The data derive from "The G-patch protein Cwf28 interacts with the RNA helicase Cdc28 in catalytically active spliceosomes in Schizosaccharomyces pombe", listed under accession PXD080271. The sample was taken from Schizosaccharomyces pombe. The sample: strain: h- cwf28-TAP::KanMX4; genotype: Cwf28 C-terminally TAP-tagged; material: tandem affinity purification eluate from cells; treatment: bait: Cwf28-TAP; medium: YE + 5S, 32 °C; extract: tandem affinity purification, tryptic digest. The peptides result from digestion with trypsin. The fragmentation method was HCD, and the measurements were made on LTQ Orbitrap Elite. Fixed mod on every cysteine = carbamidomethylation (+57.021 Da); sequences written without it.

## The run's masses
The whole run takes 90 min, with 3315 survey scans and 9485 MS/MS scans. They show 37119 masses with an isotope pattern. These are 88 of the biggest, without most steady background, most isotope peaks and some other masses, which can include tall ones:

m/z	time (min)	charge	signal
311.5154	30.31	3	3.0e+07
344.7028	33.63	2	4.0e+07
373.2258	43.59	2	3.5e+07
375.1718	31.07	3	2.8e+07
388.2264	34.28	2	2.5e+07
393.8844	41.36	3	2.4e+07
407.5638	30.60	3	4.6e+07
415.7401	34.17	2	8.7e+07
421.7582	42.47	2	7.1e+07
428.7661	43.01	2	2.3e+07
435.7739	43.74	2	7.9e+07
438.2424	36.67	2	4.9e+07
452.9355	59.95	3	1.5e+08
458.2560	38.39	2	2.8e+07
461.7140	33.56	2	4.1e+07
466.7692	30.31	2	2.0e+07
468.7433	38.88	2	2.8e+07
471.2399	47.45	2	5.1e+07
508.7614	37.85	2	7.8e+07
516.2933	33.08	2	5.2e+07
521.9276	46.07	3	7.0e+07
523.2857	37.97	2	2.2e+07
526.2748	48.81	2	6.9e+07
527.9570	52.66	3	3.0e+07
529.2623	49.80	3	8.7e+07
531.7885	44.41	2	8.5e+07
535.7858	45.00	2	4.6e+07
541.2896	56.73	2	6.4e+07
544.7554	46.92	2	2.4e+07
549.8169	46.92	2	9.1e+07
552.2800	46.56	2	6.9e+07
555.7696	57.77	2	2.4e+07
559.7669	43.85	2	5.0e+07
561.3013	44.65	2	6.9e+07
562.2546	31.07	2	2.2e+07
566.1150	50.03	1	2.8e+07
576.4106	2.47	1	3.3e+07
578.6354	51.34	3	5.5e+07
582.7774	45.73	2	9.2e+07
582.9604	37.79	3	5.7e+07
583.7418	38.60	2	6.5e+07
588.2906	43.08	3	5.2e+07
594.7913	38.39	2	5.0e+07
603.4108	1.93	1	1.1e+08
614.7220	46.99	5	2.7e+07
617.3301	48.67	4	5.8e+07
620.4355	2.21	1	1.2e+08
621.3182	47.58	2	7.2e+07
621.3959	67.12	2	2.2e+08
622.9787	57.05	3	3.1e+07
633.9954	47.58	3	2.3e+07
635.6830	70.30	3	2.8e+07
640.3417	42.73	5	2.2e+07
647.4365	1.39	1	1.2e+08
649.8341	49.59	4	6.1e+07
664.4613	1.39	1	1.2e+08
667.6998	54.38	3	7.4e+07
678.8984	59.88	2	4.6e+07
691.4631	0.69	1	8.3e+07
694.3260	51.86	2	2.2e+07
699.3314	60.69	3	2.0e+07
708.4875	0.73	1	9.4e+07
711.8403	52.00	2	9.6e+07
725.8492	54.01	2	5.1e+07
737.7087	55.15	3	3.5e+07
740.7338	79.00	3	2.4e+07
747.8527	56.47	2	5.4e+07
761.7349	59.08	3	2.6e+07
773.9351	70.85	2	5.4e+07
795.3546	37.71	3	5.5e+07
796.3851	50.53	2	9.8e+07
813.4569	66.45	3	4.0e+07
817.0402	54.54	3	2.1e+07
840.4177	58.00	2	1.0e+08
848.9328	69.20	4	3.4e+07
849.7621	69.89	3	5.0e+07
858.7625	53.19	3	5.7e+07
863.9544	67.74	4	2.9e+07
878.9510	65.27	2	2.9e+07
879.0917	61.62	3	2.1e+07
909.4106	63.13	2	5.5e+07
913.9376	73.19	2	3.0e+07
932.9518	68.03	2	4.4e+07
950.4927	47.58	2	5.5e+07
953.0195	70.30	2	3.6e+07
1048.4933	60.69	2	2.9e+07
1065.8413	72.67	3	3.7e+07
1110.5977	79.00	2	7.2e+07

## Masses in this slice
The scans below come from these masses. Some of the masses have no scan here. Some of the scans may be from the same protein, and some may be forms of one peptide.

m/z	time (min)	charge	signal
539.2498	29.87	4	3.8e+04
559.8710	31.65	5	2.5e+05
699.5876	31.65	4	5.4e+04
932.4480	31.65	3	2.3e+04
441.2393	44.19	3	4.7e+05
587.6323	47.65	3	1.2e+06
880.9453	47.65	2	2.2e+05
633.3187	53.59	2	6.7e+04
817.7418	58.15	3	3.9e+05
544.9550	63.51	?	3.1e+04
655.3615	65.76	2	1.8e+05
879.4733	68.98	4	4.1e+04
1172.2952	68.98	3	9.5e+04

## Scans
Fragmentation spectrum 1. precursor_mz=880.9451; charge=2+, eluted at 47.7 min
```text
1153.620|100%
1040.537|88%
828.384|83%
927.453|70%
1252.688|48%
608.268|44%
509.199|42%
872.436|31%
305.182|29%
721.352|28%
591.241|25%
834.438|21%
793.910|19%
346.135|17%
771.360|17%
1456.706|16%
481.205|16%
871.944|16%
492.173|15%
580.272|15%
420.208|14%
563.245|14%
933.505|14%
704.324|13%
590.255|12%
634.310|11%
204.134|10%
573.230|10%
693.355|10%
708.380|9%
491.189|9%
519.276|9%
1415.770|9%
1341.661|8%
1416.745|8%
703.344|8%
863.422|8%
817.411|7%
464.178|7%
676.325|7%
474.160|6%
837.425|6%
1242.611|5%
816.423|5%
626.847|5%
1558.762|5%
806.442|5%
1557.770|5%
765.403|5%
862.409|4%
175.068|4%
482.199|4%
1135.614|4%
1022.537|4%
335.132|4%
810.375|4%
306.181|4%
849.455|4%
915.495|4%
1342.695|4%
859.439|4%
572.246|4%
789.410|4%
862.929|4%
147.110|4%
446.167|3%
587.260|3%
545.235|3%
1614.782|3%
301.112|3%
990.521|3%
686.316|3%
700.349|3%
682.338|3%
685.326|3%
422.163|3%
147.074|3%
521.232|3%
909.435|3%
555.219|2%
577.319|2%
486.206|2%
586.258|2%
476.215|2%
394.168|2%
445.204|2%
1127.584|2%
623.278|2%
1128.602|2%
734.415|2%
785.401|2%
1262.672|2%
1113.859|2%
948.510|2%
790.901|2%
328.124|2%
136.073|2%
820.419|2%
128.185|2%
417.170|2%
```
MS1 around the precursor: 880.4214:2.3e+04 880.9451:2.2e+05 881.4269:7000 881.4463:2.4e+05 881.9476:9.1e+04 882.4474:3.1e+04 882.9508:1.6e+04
Peptide: SSGNYVIIVGHDVDTGK
Certainty: 0.99
Fragment ions: 1153.620 (y11), 1040.537 (y10), 828.384 (y8), 927.453 (y9), 1252.688 (y12), 608.268 (b6), 509.199 (b5), 872.436 (precursor-NH3(2+)), 305.182 (y3), 721.352 (b7), 591.241 (b6-NH3), 834.438 (b8), 793.910 (y15(2+)), 346.135 (b4), 771.360 (y7), 1456.706 (b14), 481.205 (a5), 871.944 (precursor-H2O(2+)), 492.173 (b5-NH3), 580.272 (a6), 420.208 (y4), 933.505 (b9), 704.324 (b7-NH3), 590.255 (b6-H2O), 634.310 (y6), 204.134 (y2), 693.355 (a7), 708.380 (y13(2+)), 491.189 (b5-H2O), 519.276 (y5), 703.344 (b7-H2O), 817.411 (b8-NH3), 837.425 (y16(2+)), 1242.611 (b12), 816.423 (b8-H2O), 626.847 (y12(2+)), 806.442 (a8), 765.403 (y14(2+)), 1135.614 (y11-H2O), 810.375 (y8-H2O), 915.495 (b9-H2O), 1614.782 (b16), 990.521 (b10), 147.074 (a2), 909.435 (y9-H2O), 577.319 (y11(2+)), 1127.584 (b11), 785.401 (y15-NH3(2+)), 328.124 (b4-H2O), 136.073 (imm Y)

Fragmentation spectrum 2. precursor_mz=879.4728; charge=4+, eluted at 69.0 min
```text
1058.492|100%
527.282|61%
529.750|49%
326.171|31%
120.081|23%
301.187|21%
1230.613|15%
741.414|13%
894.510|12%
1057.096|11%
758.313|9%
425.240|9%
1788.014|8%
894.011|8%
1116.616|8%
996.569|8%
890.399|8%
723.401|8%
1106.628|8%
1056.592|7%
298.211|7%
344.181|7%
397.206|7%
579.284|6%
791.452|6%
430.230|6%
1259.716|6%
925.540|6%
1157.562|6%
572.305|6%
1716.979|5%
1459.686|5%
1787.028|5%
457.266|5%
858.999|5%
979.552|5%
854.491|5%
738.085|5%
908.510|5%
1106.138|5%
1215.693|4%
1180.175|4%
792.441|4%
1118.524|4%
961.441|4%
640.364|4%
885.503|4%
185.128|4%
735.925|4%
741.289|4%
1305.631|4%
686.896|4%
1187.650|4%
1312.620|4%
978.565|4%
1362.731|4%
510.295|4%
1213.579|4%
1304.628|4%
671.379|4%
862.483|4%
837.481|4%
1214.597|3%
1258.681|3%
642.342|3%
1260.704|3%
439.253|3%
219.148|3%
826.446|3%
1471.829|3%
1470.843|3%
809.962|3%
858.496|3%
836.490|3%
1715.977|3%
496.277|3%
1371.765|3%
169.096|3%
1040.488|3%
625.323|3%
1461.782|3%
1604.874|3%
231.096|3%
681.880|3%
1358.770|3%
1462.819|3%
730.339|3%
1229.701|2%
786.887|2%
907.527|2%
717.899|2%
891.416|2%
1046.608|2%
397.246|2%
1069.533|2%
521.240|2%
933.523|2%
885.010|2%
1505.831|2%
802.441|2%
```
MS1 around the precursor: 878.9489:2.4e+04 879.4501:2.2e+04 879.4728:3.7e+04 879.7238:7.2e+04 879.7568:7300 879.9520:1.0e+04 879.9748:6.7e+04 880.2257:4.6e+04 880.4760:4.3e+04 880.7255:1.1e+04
Peptide: ETIIANVIAAPARPNAIAPLDVFVPAGNTGMEPGK
Certainty: 0.99
Fragment ions: 1058.492 (y11), 529.750 (y11(2+)), 326.171 (b3-H2O), 120.081 (imm F), 301.187 (y3), 741.414 (b7), 894.510 (b18(2+) isotope), 1057.096 (b21(2+) isotope), 425.240 (int PLDV), 894.011 (b18(2+)), 996.569 (b10), 890.399 (y9), 723.401 (b7-H2O), 1056.592 (b21(2+)), 298.211 (int IIA), 344.181 (b3), 397.206 (int APLD), 579.284 (y12(2+)), 430.230 (y4), 925.540 (b9), 1157.562 (y12), 572.305 (int PLDVF), 1716.979 (b17 isotope), 1787.028 (b18), 457.266 (b4), 858.999 (b17(2+) isotope), 979.552 (b10-NH3), 854.491 (b8), 908.510 (b9-NH3), 961.441 (y10), 885.503 (b18-NH3(2+)), 185.128 (int IA), 1305.631 (y13 isotope), 978.565 (b10-H2O), 510.295 (b5-H2O), 1304.628 (y13), 671.379 (int PLDVFV), 642.342 (b6), 439.253 (b4-H2O), 858.496 (b17(2+)), 836.490 (b8-H2O), 1715.977 (b17), 169.096 (int AP), 1040.488 (y11-H2O), 625.323 (b6-NH3), 231.096 (b2), 907.527 (b9-H2O), 521.240 (y11-NH3(2+)), 885.010 (b18-H2O(2+))

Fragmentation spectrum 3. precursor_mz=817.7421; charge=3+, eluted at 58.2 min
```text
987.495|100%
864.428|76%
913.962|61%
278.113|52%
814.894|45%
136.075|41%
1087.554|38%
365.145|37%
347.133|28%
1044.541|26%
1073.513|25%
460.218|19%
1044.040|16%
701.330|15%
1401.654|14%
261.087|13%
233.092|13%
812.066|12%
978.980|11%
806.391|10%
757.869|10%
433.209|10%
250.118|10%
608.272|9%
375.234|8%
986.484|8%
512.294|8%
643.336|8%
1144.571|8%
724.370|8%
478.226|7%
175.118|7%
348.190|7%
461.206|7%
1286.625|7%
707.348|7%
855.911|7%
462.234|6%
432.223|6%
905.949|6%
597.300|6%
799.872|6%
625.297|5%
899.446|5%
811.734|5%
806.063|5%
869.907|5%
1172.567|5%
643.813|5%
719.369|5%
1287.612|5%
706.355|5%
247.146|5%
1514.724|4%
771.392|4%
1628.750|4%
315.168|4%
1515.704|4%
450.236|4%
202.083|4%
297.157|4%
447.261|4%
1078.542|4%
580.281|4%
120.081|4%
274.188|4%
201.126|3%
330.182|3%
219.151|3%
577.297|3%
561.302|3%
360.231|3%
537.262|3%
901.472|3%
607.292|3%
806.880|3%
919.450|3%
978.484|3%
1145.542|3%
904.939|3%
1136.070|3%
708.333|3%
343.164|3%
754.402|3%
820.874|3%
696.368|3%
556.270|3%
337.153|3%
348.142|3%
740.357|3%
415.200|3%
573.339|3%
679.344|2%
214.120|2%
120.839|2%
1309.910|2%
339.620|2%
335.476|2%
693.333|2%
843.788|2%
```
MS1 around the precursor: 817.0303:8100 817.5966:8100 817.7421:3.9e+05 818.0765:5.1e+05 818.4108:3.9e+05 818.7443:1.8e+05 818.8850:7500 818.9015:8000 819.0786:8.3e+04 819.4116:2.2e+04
Peptide: YNSLFVVNIDNVSSQQMHTVR
Certainty: 0.99
Fragment ions: 987.495 (y17(2+)), 864.428 (y15(2+)), 913.962 (y16(2+)), 278.113 (b2), 814.894 (y14(2+)), 136.075 (imm Y), 1087.554 (y19(2+)), 365.145 (b3), 347.133 (b3-H2O), 1044.541 (y18(2+) isotope), 1073.513 (y9), 460.218 (b4-H2O), 1044.040 (y18(2+)), 701.330 (y12(2+)), 1401.654 (y12), 261.087 (b2-NH3), 812.066 (precursor-NH3(3+)), 978.980 (y17-NH3(2+)), 806.391 (y14-NH3(2+)), 757.869 (y13(2+)), 250.118 (a2), 608.272 (b5-NH3), 375.234 (y3), 986.484 (y8), 512.294 (y4), 643.336 (y5), 1144.571 (y20(2+)), 724.370 (b6), 478.226 (b4), 175.118 (y1), 348.190 (int SLF), 461.206 (b4-NH3), 1286.625 (y11), 707.348 (b6-NH3), 855.911 (y15-NH3(2+)), 462.234 (int NSLF), 597.300 (a5), 625.297 (b5), 899.446 (y7), 811.734 (precursor-H2O(3+)), 1172.567 (y10), 643.813 (y11(2+)), 706.355 (b6-H2O), 247.146 (int FV), 1514.724 (y13), 771.392 (y6), 315.168 (int NSL), 450.236 (y7(2+)), 202.083 (int NS), 297.157 (int NSL-H2O), 447.261 (int SLFV), 1078.542 (y19-H2O(2+)), 120.081 (imm F), 274.188 (y2), 330.182 (int SLF-H2O), 219.151 (int FV-CO), 537.262 (y9(2+)), 607.292 (b5-H2O), 978.484 (y17-H2O(2+)), 1136.070 (y20-NH3(2+)), 343.164 (int NID), 696.368 (a6), 337.153 (a3), 214.120 (int VN)

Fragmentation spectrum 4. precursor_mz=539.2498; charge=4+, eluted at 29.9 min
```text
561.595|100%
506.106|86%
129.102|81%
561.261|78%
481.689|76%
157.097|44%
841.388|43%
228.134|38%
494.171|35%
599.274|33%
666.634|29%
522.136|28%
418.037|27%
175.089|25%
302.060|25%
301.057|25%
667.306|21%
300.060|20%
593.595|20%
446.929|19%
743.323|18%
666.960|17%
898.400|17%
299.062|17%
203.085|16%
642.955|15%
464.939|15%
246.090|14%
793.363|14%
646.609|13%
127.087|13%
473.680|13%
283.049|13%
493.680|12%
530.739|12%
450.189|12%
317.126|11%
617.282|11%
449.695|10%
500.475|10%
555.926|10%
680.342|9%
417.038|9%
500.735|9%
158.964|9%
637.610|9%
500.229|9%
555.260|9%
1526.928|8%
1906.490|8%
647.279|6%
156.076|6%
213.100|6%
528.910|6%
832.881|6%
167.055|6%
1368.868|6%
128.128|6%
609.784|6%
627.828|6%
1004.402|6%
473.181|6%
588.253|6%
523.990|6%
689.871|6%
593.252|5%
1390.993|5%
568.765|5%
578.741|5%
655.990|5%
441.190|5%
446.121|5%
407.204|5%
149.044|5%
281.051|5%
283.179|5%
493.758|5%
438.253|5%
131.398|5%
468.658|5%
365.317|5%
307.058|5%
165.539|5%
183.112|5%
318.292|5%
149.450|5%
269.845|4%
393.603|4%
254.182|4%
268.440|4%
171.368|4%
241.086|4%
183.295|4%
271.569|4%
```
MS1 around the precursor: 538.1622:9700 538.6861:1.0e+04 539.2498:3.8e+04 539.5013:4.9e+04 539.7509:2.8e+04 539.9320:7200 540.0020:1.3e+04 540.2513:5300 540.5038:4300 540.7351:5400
Peptide: GVAMNPVDHPHGGGNHQHVGH
Certainty: 0.99
Fragment ions: 561.595 (y16(3+) isotope), 129.102 (a2), 561.261 (y16(3+)), 157.097 (b2), 841.388 (y16(2+)), 228.134 (b3), 599.274 (y17(3+)), 666.634 (y19(3+)), 743.323 (y14(2+)), 898.400 (y17(2+)), 642.955 (y18(3+)), 317.126 (int AMN), 617.282 (y12(2+)), 500.735 (b10-H2O(2+)), 500.229 (y10(2+)), 156.076 (y1), 213.100 (y2), 528.910 (y15(3+)), 832.881 (y16-NH3(2+))

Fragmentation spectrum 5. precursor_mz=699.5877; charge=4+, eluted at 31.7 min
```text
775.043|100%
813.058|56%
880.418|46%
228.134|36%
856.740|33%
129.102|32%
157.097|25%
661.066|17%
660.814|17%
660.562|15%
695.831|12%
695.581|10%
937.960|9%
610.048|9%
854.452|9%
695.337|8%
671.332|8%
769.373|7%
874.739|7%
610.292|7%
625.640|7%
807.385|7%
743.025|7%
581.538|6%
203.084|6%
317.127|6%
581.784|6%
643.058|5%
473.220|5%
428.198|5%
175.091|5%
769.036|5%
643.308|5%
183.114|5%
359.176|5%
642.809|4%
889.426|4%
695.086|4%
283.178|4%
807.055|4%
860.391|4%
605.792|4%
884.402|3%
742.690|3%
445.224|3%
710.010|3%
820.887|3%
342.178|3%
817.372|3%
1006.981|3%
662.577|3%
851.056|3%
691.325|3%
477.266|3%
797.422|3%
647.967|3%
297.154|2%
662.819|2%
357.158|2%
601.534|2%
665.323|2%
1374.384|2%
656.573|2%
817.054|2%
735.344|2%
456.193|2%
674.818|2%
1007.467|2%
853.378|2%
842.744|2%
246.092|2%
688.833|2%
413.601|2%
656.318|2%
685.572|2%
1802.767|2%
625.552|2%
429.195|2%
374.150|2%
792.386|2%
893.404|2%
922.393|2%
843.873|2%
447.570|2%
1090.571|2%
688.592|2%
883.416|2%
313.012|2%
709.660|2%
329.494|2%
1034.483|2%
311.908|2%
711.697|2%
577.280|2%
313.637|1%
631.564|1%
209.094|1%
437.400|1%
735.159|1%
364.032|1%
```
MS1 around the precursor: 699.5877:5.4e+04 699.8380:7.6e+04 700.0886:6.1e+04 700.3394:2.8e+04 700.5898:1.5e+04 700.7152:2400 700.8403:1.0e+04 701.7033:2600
Against scan 4, the neutral mass is about 641.35 Da heavier. The peaks in common include scan 4's b2 and b3. Shifted by that mass, divided by the ion's charge: that scan's y1 to 797.422 (y7 here), y2 to 854.452 (y8 here), y12(2+) to 937.960 (y18(2+) here), y15(3+) to 742.690 (y21(3+) here), y16(3+) to 775.043 (y22(3+) here).
Peptide: GVAMNPVDHPHGGGNHQHVGHSTTVPR
Certainty: 0.99
Fragment ions: 775.043 (y22(3+)), 813.058 (y23(3+)), 880.418 (y25(3+)), 228.134 (b3), 856.740 (y24(3+)), 129.102 (a2), 157.097 (b2), 661.066 (y25(4+) 2nd isotope), 660.814 (y25(4+) isotope), 660.562 (y25(4+)), 695.831 (precursor-NH3(4+) 2nd isotope), 695.581 (precursor-NH3(4+) isotope), 937.960 (y18(2+)), 854.452 (y8), 695.337 (precursor-NH3(4+)), 671.332 (y19(3+)), 625.640 (y18(3+)), 743.025 (y21(3+) isotope), 203.084 (int AM), 317.127 (int AMN), 643.058 (y24(4+) isotope), 473.220 (b5), 175.091 (int AM-CO), 643.308 (y24(4+) 2nd isotope), 359.176 (b4), 642.809 (y24(4+)), 889.426 (y17(2+)), 695.086 (precursor-H2O(4+)), 742.690 (y21(3+)), 445.224 (a5), 477.266 (y9(2+)), 797.422 (y7), 647.967 (b19(3+)), 456.193 (b5-NH3), 853.378 (b17(2+)), 246.092 (int MN), 792.386 (y15(2+)), 1090.571 (y10), 709.660 (y20(3+))

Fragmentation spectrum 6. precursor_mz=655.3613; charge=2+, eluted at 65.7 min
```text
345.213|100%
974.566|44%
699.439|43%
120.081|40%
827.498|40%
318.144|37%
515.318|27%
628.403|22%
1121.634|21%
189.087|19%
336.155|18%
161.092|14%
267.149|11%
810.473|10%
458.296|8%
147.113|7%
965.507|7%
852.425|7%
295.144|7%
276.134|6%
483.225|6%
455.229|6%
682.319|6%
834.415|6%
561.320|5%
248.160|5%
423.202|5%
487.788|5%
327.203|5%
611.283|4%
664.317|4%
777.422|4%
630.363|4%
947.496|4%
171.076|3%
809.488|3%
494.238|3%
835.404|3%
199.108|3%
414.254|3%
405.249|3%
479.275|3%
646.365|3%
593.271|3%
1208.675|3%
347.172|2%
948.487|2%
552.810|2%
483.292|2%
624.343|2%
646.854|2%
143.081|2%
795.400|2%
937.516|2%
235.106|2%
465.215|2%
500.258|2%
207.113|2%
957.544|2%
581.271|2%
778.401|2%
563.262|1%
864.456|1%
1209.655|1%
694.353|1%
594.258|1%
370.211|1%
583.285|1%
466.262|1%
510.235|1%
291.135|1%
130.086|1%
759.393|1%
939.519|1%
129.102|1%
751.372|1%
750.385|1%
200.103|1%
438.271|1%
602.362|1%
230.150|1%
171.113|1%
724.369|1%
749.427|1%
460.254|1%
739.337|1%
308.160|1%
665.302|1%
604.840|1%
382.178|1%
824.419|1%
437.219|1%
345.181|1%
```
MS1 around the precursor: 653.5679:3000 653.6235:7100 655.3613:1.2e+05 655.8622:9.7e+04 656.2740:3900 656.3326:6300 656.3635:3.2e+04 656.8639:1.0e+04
Peptide: TSFFQALGIPTK
Certainty: 0.99
Fragment ions: 345.213 (y3), 974.566 (y9), 699.439 (y7), 120.081 (imm F), 827.498 (y8), 318.144 (b3-H2O), 515.318 (y5), 628.403 (y6), 1121.634 (y10), 189.087 (b2), 336.155 (b3), 161.092 (a2), 267.149 (int FF-CO), 810.473 (y8-NH3), 458.296 (y4), 147.113 (y1), 965.507 (b9), 852.425 (b8), 295.144 (int FF), 276.134 (int FQ), 483.225 (b4), 455.229 (a4), 682.319 (b6), 834.415 (b8-H2O), 561.320 (y10(2+)), 248.160 (y2), 423.202 (int FFQ), 487.788 (y9(2+)), 327.203 (y3-H2O), 611.283 (b5), 947.496 (b9-H2O), 171.076 (b2-H2O), 809.488 (y8-H2O), 494.238 (int FFQA), 835.404 (b8-NH3), 199.108 (int PT), 414.254 (y8(2+)), 405.249 (y8-H2O(2+)), 479.275 (y9-NH3(2+)), 593.271 (b5-H2O), 1208.675 (y11), 347.172 (int FQA), 948.487 (b9-NH3), 552.810 (y10-NH3(2+)), 795.400 (b7), 937.516 (a9), 235.106 (int SF), 465.215 (b4-H2O), 207.113 (int SF-CO), 957.544 (y9-NH3), 594.258 (b5-NH3), 370.211 (int QALG), 583.285 (a5), 510.235 (int SFFQ), 130.086 (y1-NH3), 129.102 (y1-H2O), 200.103 (int QA), 230.150 (y2-H2O), 171.113 (int LG), 460.254 (int FQAL), 308.160 (a3), 604.840 (y11(2+)), 382.178 (int SFF)

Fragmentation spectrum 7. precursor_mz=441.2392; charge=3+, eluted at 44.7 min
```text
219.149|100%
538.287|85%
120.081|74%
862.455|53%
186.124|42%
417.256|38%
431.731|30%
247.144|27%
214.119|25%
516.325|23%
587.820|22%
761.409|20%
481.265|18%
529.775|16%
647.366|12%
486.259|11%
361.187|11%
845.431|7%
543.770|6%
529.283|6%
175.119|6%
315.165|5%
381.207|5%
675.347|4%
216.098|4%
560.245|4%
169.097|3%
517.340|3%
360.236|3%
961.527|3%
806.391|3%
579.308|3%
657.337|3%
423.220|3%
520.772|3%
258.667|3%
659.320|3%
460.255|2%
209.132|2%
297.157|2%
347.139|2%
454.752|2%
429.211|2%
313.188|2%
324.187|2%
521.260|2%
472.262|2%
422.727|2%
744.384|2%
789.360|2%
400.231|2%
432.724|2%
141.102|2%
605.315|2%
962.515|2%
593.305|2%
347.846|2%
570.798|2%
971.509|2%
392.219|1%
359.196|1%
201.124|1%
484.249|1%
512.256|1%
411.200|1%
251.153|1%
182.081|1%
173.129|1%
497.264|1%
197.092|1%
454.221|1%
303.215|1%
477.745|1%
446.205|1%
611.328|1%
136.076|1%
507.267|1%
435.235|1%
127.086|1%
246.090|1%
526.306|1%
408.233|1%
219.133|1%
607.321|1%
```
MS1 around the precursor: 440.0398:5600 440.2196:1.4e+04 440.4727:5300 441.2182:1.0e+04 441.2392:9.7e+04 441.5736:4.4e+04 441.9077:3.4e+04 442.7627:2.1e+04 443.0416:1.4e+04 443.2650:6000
Peptide: FVNVTNMVGGKR
Certainty: 0.99
Fragment ions: 219.149 (a2), 538.287 (y10(2+)), 120.081 (imm F), 862.455 (y8), 186.124 (int GK), 417.256 (y4), 431.731 (y8(2+)), 247.144 (b2), 214.119 (int VN), 516.325 (y5), 587.820 (y11(2+)), 761.409 (y7), 481.265 (y9(2+)), 529.775 (y10-NH3(2+)), 647.366 (y6), 361.187 (b3), 845.431 (y8-NH3), 529.283 (y10-H2O(2+)), 175.119 (y1), 315.165 (int NVT), 381.207 (y7(2+)), 675.347 (b6), 216.098 (int TN), 360.236 (y3), 961.527 (y9), 806.391 (b7), 579.308 (y11-NH3(2+)), 657.337 (b6-H2O), 423.220 (y8-NH3(2+)), 258.667 (y5(2+)), 460.255 (b4), 209.132 (y4(2+)), 297.157 (int NVT-H2O), 347.139 (int TNM), 429.211 (int NVTN), 313.188 (int VNV), 324.187 (y6(2+)), 472.262 (y9-H2O(2+)), 422.727 (y8-H2O(2+)), 744.384 (y7-NH3), 789.360 (b7-NH3), 400.231 (y4-NH3), 392.219 (y11(3+)), 359.196 (y10(3+)), 201.124 (int VT), 173.129 (int VT-CO), 303.215 (y2), 446.205 (int VTNM), 435.235 (precursor-H2O(3+)), 246.090 (int NM)

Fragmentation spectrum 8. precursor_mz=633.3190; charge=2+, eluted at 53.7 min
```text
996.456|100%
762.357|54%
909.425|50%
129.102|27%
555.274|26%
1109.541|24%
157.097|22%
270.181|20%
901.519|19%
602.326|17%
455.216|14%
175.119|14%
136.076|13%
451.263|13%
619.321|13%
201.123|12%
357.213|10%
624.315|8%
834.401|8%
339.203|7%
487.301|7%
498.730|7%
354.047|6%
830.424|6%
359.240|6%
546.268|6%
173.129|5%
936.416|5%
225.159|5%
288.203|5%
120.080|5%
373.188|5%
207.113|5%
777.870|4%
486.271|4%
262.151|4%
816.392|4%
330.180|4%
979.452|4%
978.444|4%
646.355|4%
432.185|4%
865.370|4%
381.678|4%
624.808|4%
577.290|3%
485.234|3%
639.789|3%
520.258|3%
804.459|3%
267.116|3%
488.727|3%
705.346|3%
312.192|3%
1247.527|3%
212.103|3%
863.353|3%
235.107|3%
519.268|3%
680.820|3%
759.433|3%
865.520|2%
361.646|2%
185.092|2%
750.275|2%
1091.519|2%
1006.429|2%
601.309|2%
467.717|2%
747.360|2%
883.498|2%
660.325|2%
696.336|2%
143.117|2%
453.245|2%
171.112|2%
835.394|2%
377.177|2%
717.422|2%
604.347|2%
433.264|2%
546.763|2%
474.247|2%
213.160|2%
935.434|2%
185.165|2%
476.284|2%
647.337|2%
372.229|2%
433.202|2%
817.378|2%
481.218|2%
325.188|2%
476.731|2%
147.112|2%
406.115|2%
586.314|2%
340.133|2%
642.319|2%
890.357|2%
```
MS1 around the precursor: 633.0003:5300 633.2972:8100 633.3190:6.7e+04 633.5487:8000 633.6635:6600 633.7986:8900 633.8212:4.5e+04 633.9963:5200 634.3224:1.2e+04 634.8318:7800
Peptide: GVLSFCDQAIR
Certainty: 0.99
Fragment ions: 996.456 (y8), 762.357 (y6), 909.425 (y7), 129.102 (a2), 555.274 (y9(2+)), 1109.541 (y9), 157.097 (b2), 270.181 (b3), 602.326 (y5), 455.216 (y7(2+)), 175.119 (y1), 201.123 (int LS), 357.213 (b4), 624.315 (precursor-H2O(2+)), 339.203 (b4-H2O), 487.301 (y4), 498.730 (y8(2+)), 359.240 (y3), 546.268 (y9-H2O(2+)), 173.129 (int LS-CO), 288.203 (y2), 120.080 (imm F), 207.113 (int SF-CO), 486.271 (b5-H2O), 979.452 (b9 isotope), 978.444 (b9), 381.678 (y6(2+)), 624.808 (precursor-NH3(2+)), 235.107 (int SF), 1091.519 (b10), 546.763 (y9-NH3(2+)), 213.160 (int VL), 185.165 (int VL-CO)

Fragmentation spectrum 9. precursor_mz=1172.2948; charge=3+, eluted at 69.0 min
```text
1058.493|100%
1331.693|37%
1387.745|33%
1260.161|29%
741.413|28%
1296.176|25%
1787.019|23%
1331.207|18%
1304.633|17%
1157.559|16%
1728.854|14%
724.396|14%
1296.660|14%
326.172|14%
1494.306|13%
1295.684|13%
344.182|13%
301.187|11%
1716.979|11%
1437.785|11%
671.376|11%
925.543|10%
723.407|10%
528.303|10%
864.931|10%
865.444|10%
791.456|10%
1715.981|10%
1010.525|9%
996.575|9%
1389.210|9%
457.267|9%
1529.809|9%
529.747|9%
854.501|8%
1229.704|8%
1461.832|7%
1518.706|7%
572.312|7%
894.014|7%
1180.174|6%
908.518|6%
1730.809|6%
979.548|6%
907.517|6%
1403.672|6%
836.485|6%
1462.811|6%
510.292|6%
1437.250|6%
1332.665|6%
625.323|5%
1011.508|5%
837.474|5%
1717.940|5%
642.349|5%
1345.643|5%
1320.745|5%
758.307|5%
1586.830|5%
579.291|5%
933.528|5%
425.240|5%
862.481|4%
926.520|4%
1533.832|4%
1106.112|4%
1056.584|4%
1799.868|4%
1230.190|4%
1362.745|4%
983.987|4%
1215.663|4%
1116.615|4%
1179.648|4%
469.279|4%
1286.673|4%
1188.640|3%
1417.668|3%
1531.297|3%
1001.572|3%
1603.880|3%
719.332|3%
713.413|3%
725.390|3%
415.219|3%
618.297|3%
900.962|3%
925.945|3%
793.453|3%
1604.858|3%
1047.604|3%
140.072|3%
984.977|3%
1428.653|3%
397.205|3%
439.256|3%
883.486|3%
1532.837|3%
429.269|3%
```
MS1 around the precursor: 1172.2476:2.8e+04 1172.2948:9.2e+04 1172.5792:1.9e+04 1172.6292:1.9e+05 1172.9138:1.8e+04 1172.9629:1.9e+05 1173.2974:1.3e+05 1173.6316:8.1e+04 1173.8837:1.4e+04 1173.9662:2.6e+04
The same neutral mass as scan 2, in a different charge state and at about the same time. The peaks in common include that scan's b18(2+), b21(2+), y3, y11, y11(2+), y12, y12(2+) and y13.
Peptide: ETIIANVIAAPARPNAIAPLDVFVPAGNTGMEPGK
Certainty: 0.99
Fragment ions: 1058.493 (y11), 1387.745 (y28(2+)), 1260.161 (y25(2+)), 741.413 (b7), 1296.176 (y26(2+) isotope), 1787.019 (b18), 1331.207 (y27(2+)), 1304.633 (y13), 1157.559 (y12), 1728.854 (y17), 724.396 (b7-NH3), 326.172 (b3-H2O), 1494.306 (y30(2+)), 1295.684 (y26(2+)), 344.182 (b3), 301.187 (y3), 1716.979 (b17 isotope), 671.376 (int PLDVFV), 925.543 (b9), 723.407 (b7-H2O), 528.303 (b5), 864.931 (y17(2+)), 1715.981 (b17), 996.575 (b10), 457.267 (b4), 1529.809 (y31(2+)), 529.747 (y11(2+)), 854.501 (b8), 1518.706 (y15), 572.312 (int PLDVF), 894.014 (b18(2+)), 908.518 (b9-NH3), 979.548 (b10-NH3), 907.517 (b9-H2O), 1403.672 (y14), 836.485 (b8-H2O), 510.292 (b5-H2O), 1437.250 (y29(2+)), 625.323 (b6-NH3), 837.474 (b8-NH3), 642.349 (b6), 1320.745 (b13), 579.291 (y12(2+)), 933.528 (b19-H2O(2+)), 425.240 (int PLDV), 1106.112 (b22(2+)), 1056.584 (b21(2+)), 1799.868 (y18), 983.987 (y20-NH3(2+)), 1179.648 (b23(2+)), 1286.673 (y26-H2O(2+)), 719.332 (y7), 618.297 (y6), 793.453 (b16-NH3(2+)), 1047.604 (b21-H2O(2+)), 439.256 (b4-H2O), 429.269 (a4)

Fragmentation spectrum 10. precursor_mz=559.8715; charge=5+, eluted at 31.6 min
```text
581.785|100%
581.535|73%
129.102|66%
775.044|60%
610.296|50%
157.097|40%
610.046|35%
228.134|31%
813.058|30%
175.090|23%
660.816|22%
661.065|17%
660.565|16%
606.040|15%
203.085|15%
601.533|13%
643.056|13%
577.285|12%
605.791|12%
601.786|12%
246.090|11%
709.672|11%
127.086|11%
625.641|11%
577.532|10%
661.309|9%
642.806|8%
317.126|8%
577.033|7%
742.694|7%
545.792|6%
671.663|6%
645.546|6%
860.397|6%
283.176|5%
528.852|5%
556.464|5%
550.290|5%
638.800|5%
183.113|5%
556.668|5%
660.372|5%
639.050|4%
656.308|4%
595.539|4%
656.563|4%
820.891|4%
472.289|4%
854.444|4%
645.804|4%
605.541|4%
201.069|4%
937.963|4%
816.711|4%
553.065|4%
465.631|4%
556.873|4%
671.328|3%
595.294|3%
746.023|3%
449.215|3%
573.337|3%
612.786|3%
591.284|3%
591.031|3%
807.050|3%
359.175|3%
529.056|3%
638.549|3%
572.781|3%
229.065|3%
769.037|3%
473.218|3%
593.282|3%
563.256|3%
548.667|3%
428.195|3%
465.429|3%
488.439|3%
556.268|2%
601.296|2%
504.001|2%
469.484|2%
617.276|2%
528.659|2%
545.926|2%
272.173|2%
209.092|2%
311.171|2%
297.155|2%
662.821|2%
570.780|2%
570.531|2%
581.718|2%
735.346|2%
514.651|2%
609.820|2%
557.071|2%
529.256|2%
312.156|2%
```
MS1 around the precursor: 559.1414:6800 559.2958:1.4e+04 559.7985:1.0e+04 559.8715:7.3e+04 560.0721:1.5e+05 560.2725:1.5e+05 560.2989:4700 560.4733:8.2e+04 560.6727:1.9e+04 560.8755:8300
Same neutral mass as scan 5, in a different charge state and at about the same time. The peaks in common include that scan's y8, y18(2+), y18(3+), y19(3+), y20(3+), y21(3+), y22(3+) and y23(3+).
Peptide: GVAMNPVDHPHGGGNHQHVGHSTTVPR
Certainty: 0.99
Fragment ions: 129.102 (a2), 775.044 (y22(3+)), 157.097 (b2), 228.134 (b3), 813.058 (y23(3+)), 709.672 (y20(3+)), 625.641 (y18(3+)), 317.126 (int AMN), 742.694 (y21(3+)), 545.792 (y10(2+)), 671.663 (y19(3+) isotope), 556.464 (precursor-NH3(5+)), 556.668 (precursor-NH3(5+) isotope), 660.372 (y6), 472.289 (y4), 854.444 (y8), 937.963 (y18(2+)), 556.873 (precursor-NH3(5+) 2nd isotope), 671.328 (y19(3+)), 449.215 (int PVDH), 573.337 (y5), 359.175 (b4), 473.218 (b5), 556.268 (precursor-H2O(5+)), 272.173 (y2), 311.171 (int NPV), 609.820 (y11(2+)), 557.071 (precursor-NH3(5+) 3rd isotope), 312.156 (int PVD)

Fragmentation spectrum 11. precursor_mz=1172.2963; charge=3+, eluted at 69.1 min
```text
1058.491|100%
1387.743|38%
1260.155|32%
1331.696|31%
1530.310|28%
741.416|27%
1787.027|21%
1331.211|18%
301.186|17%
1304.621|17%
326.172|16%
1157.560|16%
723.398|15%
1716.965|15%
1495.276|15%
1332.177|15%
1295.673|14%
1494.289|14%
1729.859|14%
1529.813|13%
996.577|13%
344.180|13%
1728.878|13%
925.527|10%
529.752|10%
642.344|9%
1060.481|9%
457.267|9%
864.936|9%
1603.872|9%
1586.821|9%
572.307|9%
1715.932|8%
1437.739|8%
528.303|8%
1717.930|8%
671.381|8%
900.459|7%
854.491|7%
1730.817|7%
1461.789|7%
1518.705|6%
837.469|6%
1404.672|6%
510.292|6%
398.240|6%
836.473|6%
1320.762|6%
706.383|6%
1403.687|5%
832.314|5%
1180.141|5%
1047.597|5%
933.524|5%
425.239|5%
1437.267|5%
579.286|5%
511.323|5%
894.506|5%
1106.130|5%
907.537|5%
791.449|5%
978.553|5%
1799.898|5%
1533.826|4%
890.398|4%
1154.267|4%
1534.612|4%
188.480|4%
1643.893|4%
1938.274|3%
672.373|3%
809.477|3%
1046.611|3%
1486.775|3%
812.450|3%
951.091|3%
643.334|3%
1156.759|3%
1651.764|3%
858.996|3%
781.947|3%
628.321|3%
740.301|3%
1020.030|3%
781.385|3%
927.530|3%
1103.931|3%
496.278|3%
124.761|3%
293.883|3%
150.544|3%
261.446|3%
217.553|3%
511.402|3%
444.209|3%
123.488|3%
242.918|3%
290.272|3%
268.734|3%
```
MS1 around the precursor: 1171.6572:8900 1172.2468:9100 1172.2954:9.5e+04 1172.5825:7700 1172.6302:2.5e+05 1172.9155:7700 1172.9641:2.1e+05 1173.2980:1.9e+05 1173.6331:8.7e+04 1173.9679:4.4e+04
The same precursor as scan 9 and at about the same time. Recurring here: that scan's y18, y25(2+), y26(2+), y27(2+), y28(2+), y29(2+), y30(2+) and y31(2+).
Peptide: ETIIANVIAAPARPNAIAPLDVFVPAGNTGMEPGK
Certainty: 0.99
Fragment ions: 1058.491 (y11), 1387.743 (y28(2+)), 1260.155 (y25(2+)), 1530.310 (y31(2+) isotope), 741.416 (b7), 1787.027 (b18), 1331.211 (y27(2+)), 301.186 (y3), 1304.621 (y13), 326.172 (b3-H2O), 1157.560 (y12), 723.398 (b7-H2O), 1295.673 (y26(2+)), 1494.289 (y30(2+)), 1529.813 (y31(2+)), 996.577 (b10), 344.180 (b3), 1728.878 (y17), 925.527 (b9), 529.752 (y11(2+)), 642.344 (b6), 457.267 (b4), 864.936 (y17(2+)), 572.307 (int PLDVF), 528.303 (b5), 900.459 (y18(2+)), 854.491 (b8), 1518.705 (y15), 837.469 (b8-NH3), 510.292 (b5-H2O), 398.240 (int IANV), 836.473 (b8-H2O), 1320.762 (b13), 1403.687 (y14), 1047.597 (b21-H2O(2+)), 933.524 (b19-H2O(2+)), 425.239 (int PLDV), 1437.267 (y29(2+)), 579.286 (y12(2+)), 1106.130 (b22(2+)), 907.537 (b9-H2O), 978.553 (b10-H2O), 1799.898 (y18), 890.398 (y9)

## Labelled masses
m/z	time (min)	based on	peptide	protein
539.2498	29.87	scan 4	GVAMNPVDHPHGGGNHQHVGH	rpl803
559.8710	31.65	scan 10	GVAMNPVDHPHGGGNHQHVGHSTTVPR	rpl803
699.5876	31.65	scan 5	GVAMNPVDHPHGGGNHQHVGHSTTVPR	rpl803
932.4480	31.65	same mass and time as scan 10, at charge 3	GVAMNPVDHPHGGGNHQHVGHSTTVPR	rpl803
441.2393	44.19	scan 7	FVNVTNMVGGKR	rps3001
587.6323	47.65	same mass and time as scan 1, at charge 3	SSGNYVIIVGHDVDTGK	rpl803
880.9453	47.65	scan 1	SSGNYVIIVGHDVDTGK	rpl803
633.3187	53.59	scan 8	GVLSFCDQAIR	tif32
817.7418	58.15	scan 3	YNSLFVVNIDNVSSQQMHTVR	rpp0
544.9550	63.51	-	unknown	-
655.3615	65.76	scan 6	TSFFQALGIPTK	rpp0
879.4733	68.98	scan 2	ETIIANVIAAPARPNAIAPLDVFVPAGNTGMEPGK	rpp0
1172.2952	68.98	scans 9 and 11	ETIIANVIAAPARPNAIAPLDVFVPAGNTGMEPGK	rpp0

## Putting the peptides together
- Scans 1, 4, 5 and 10: 3 peptides of Large ribosomal subunit protein uL2C (rpl803, P0CT72). These scans cover residues 128-144 and 200-226 of its 253 residues.
- Scans 2, 3, 6, 9 and 11: 3 peptides of Large ribosomal subunit protein uL10 (rpp0, O74864). These scans cover residues 22-42 and 98-144 of its 312 residues.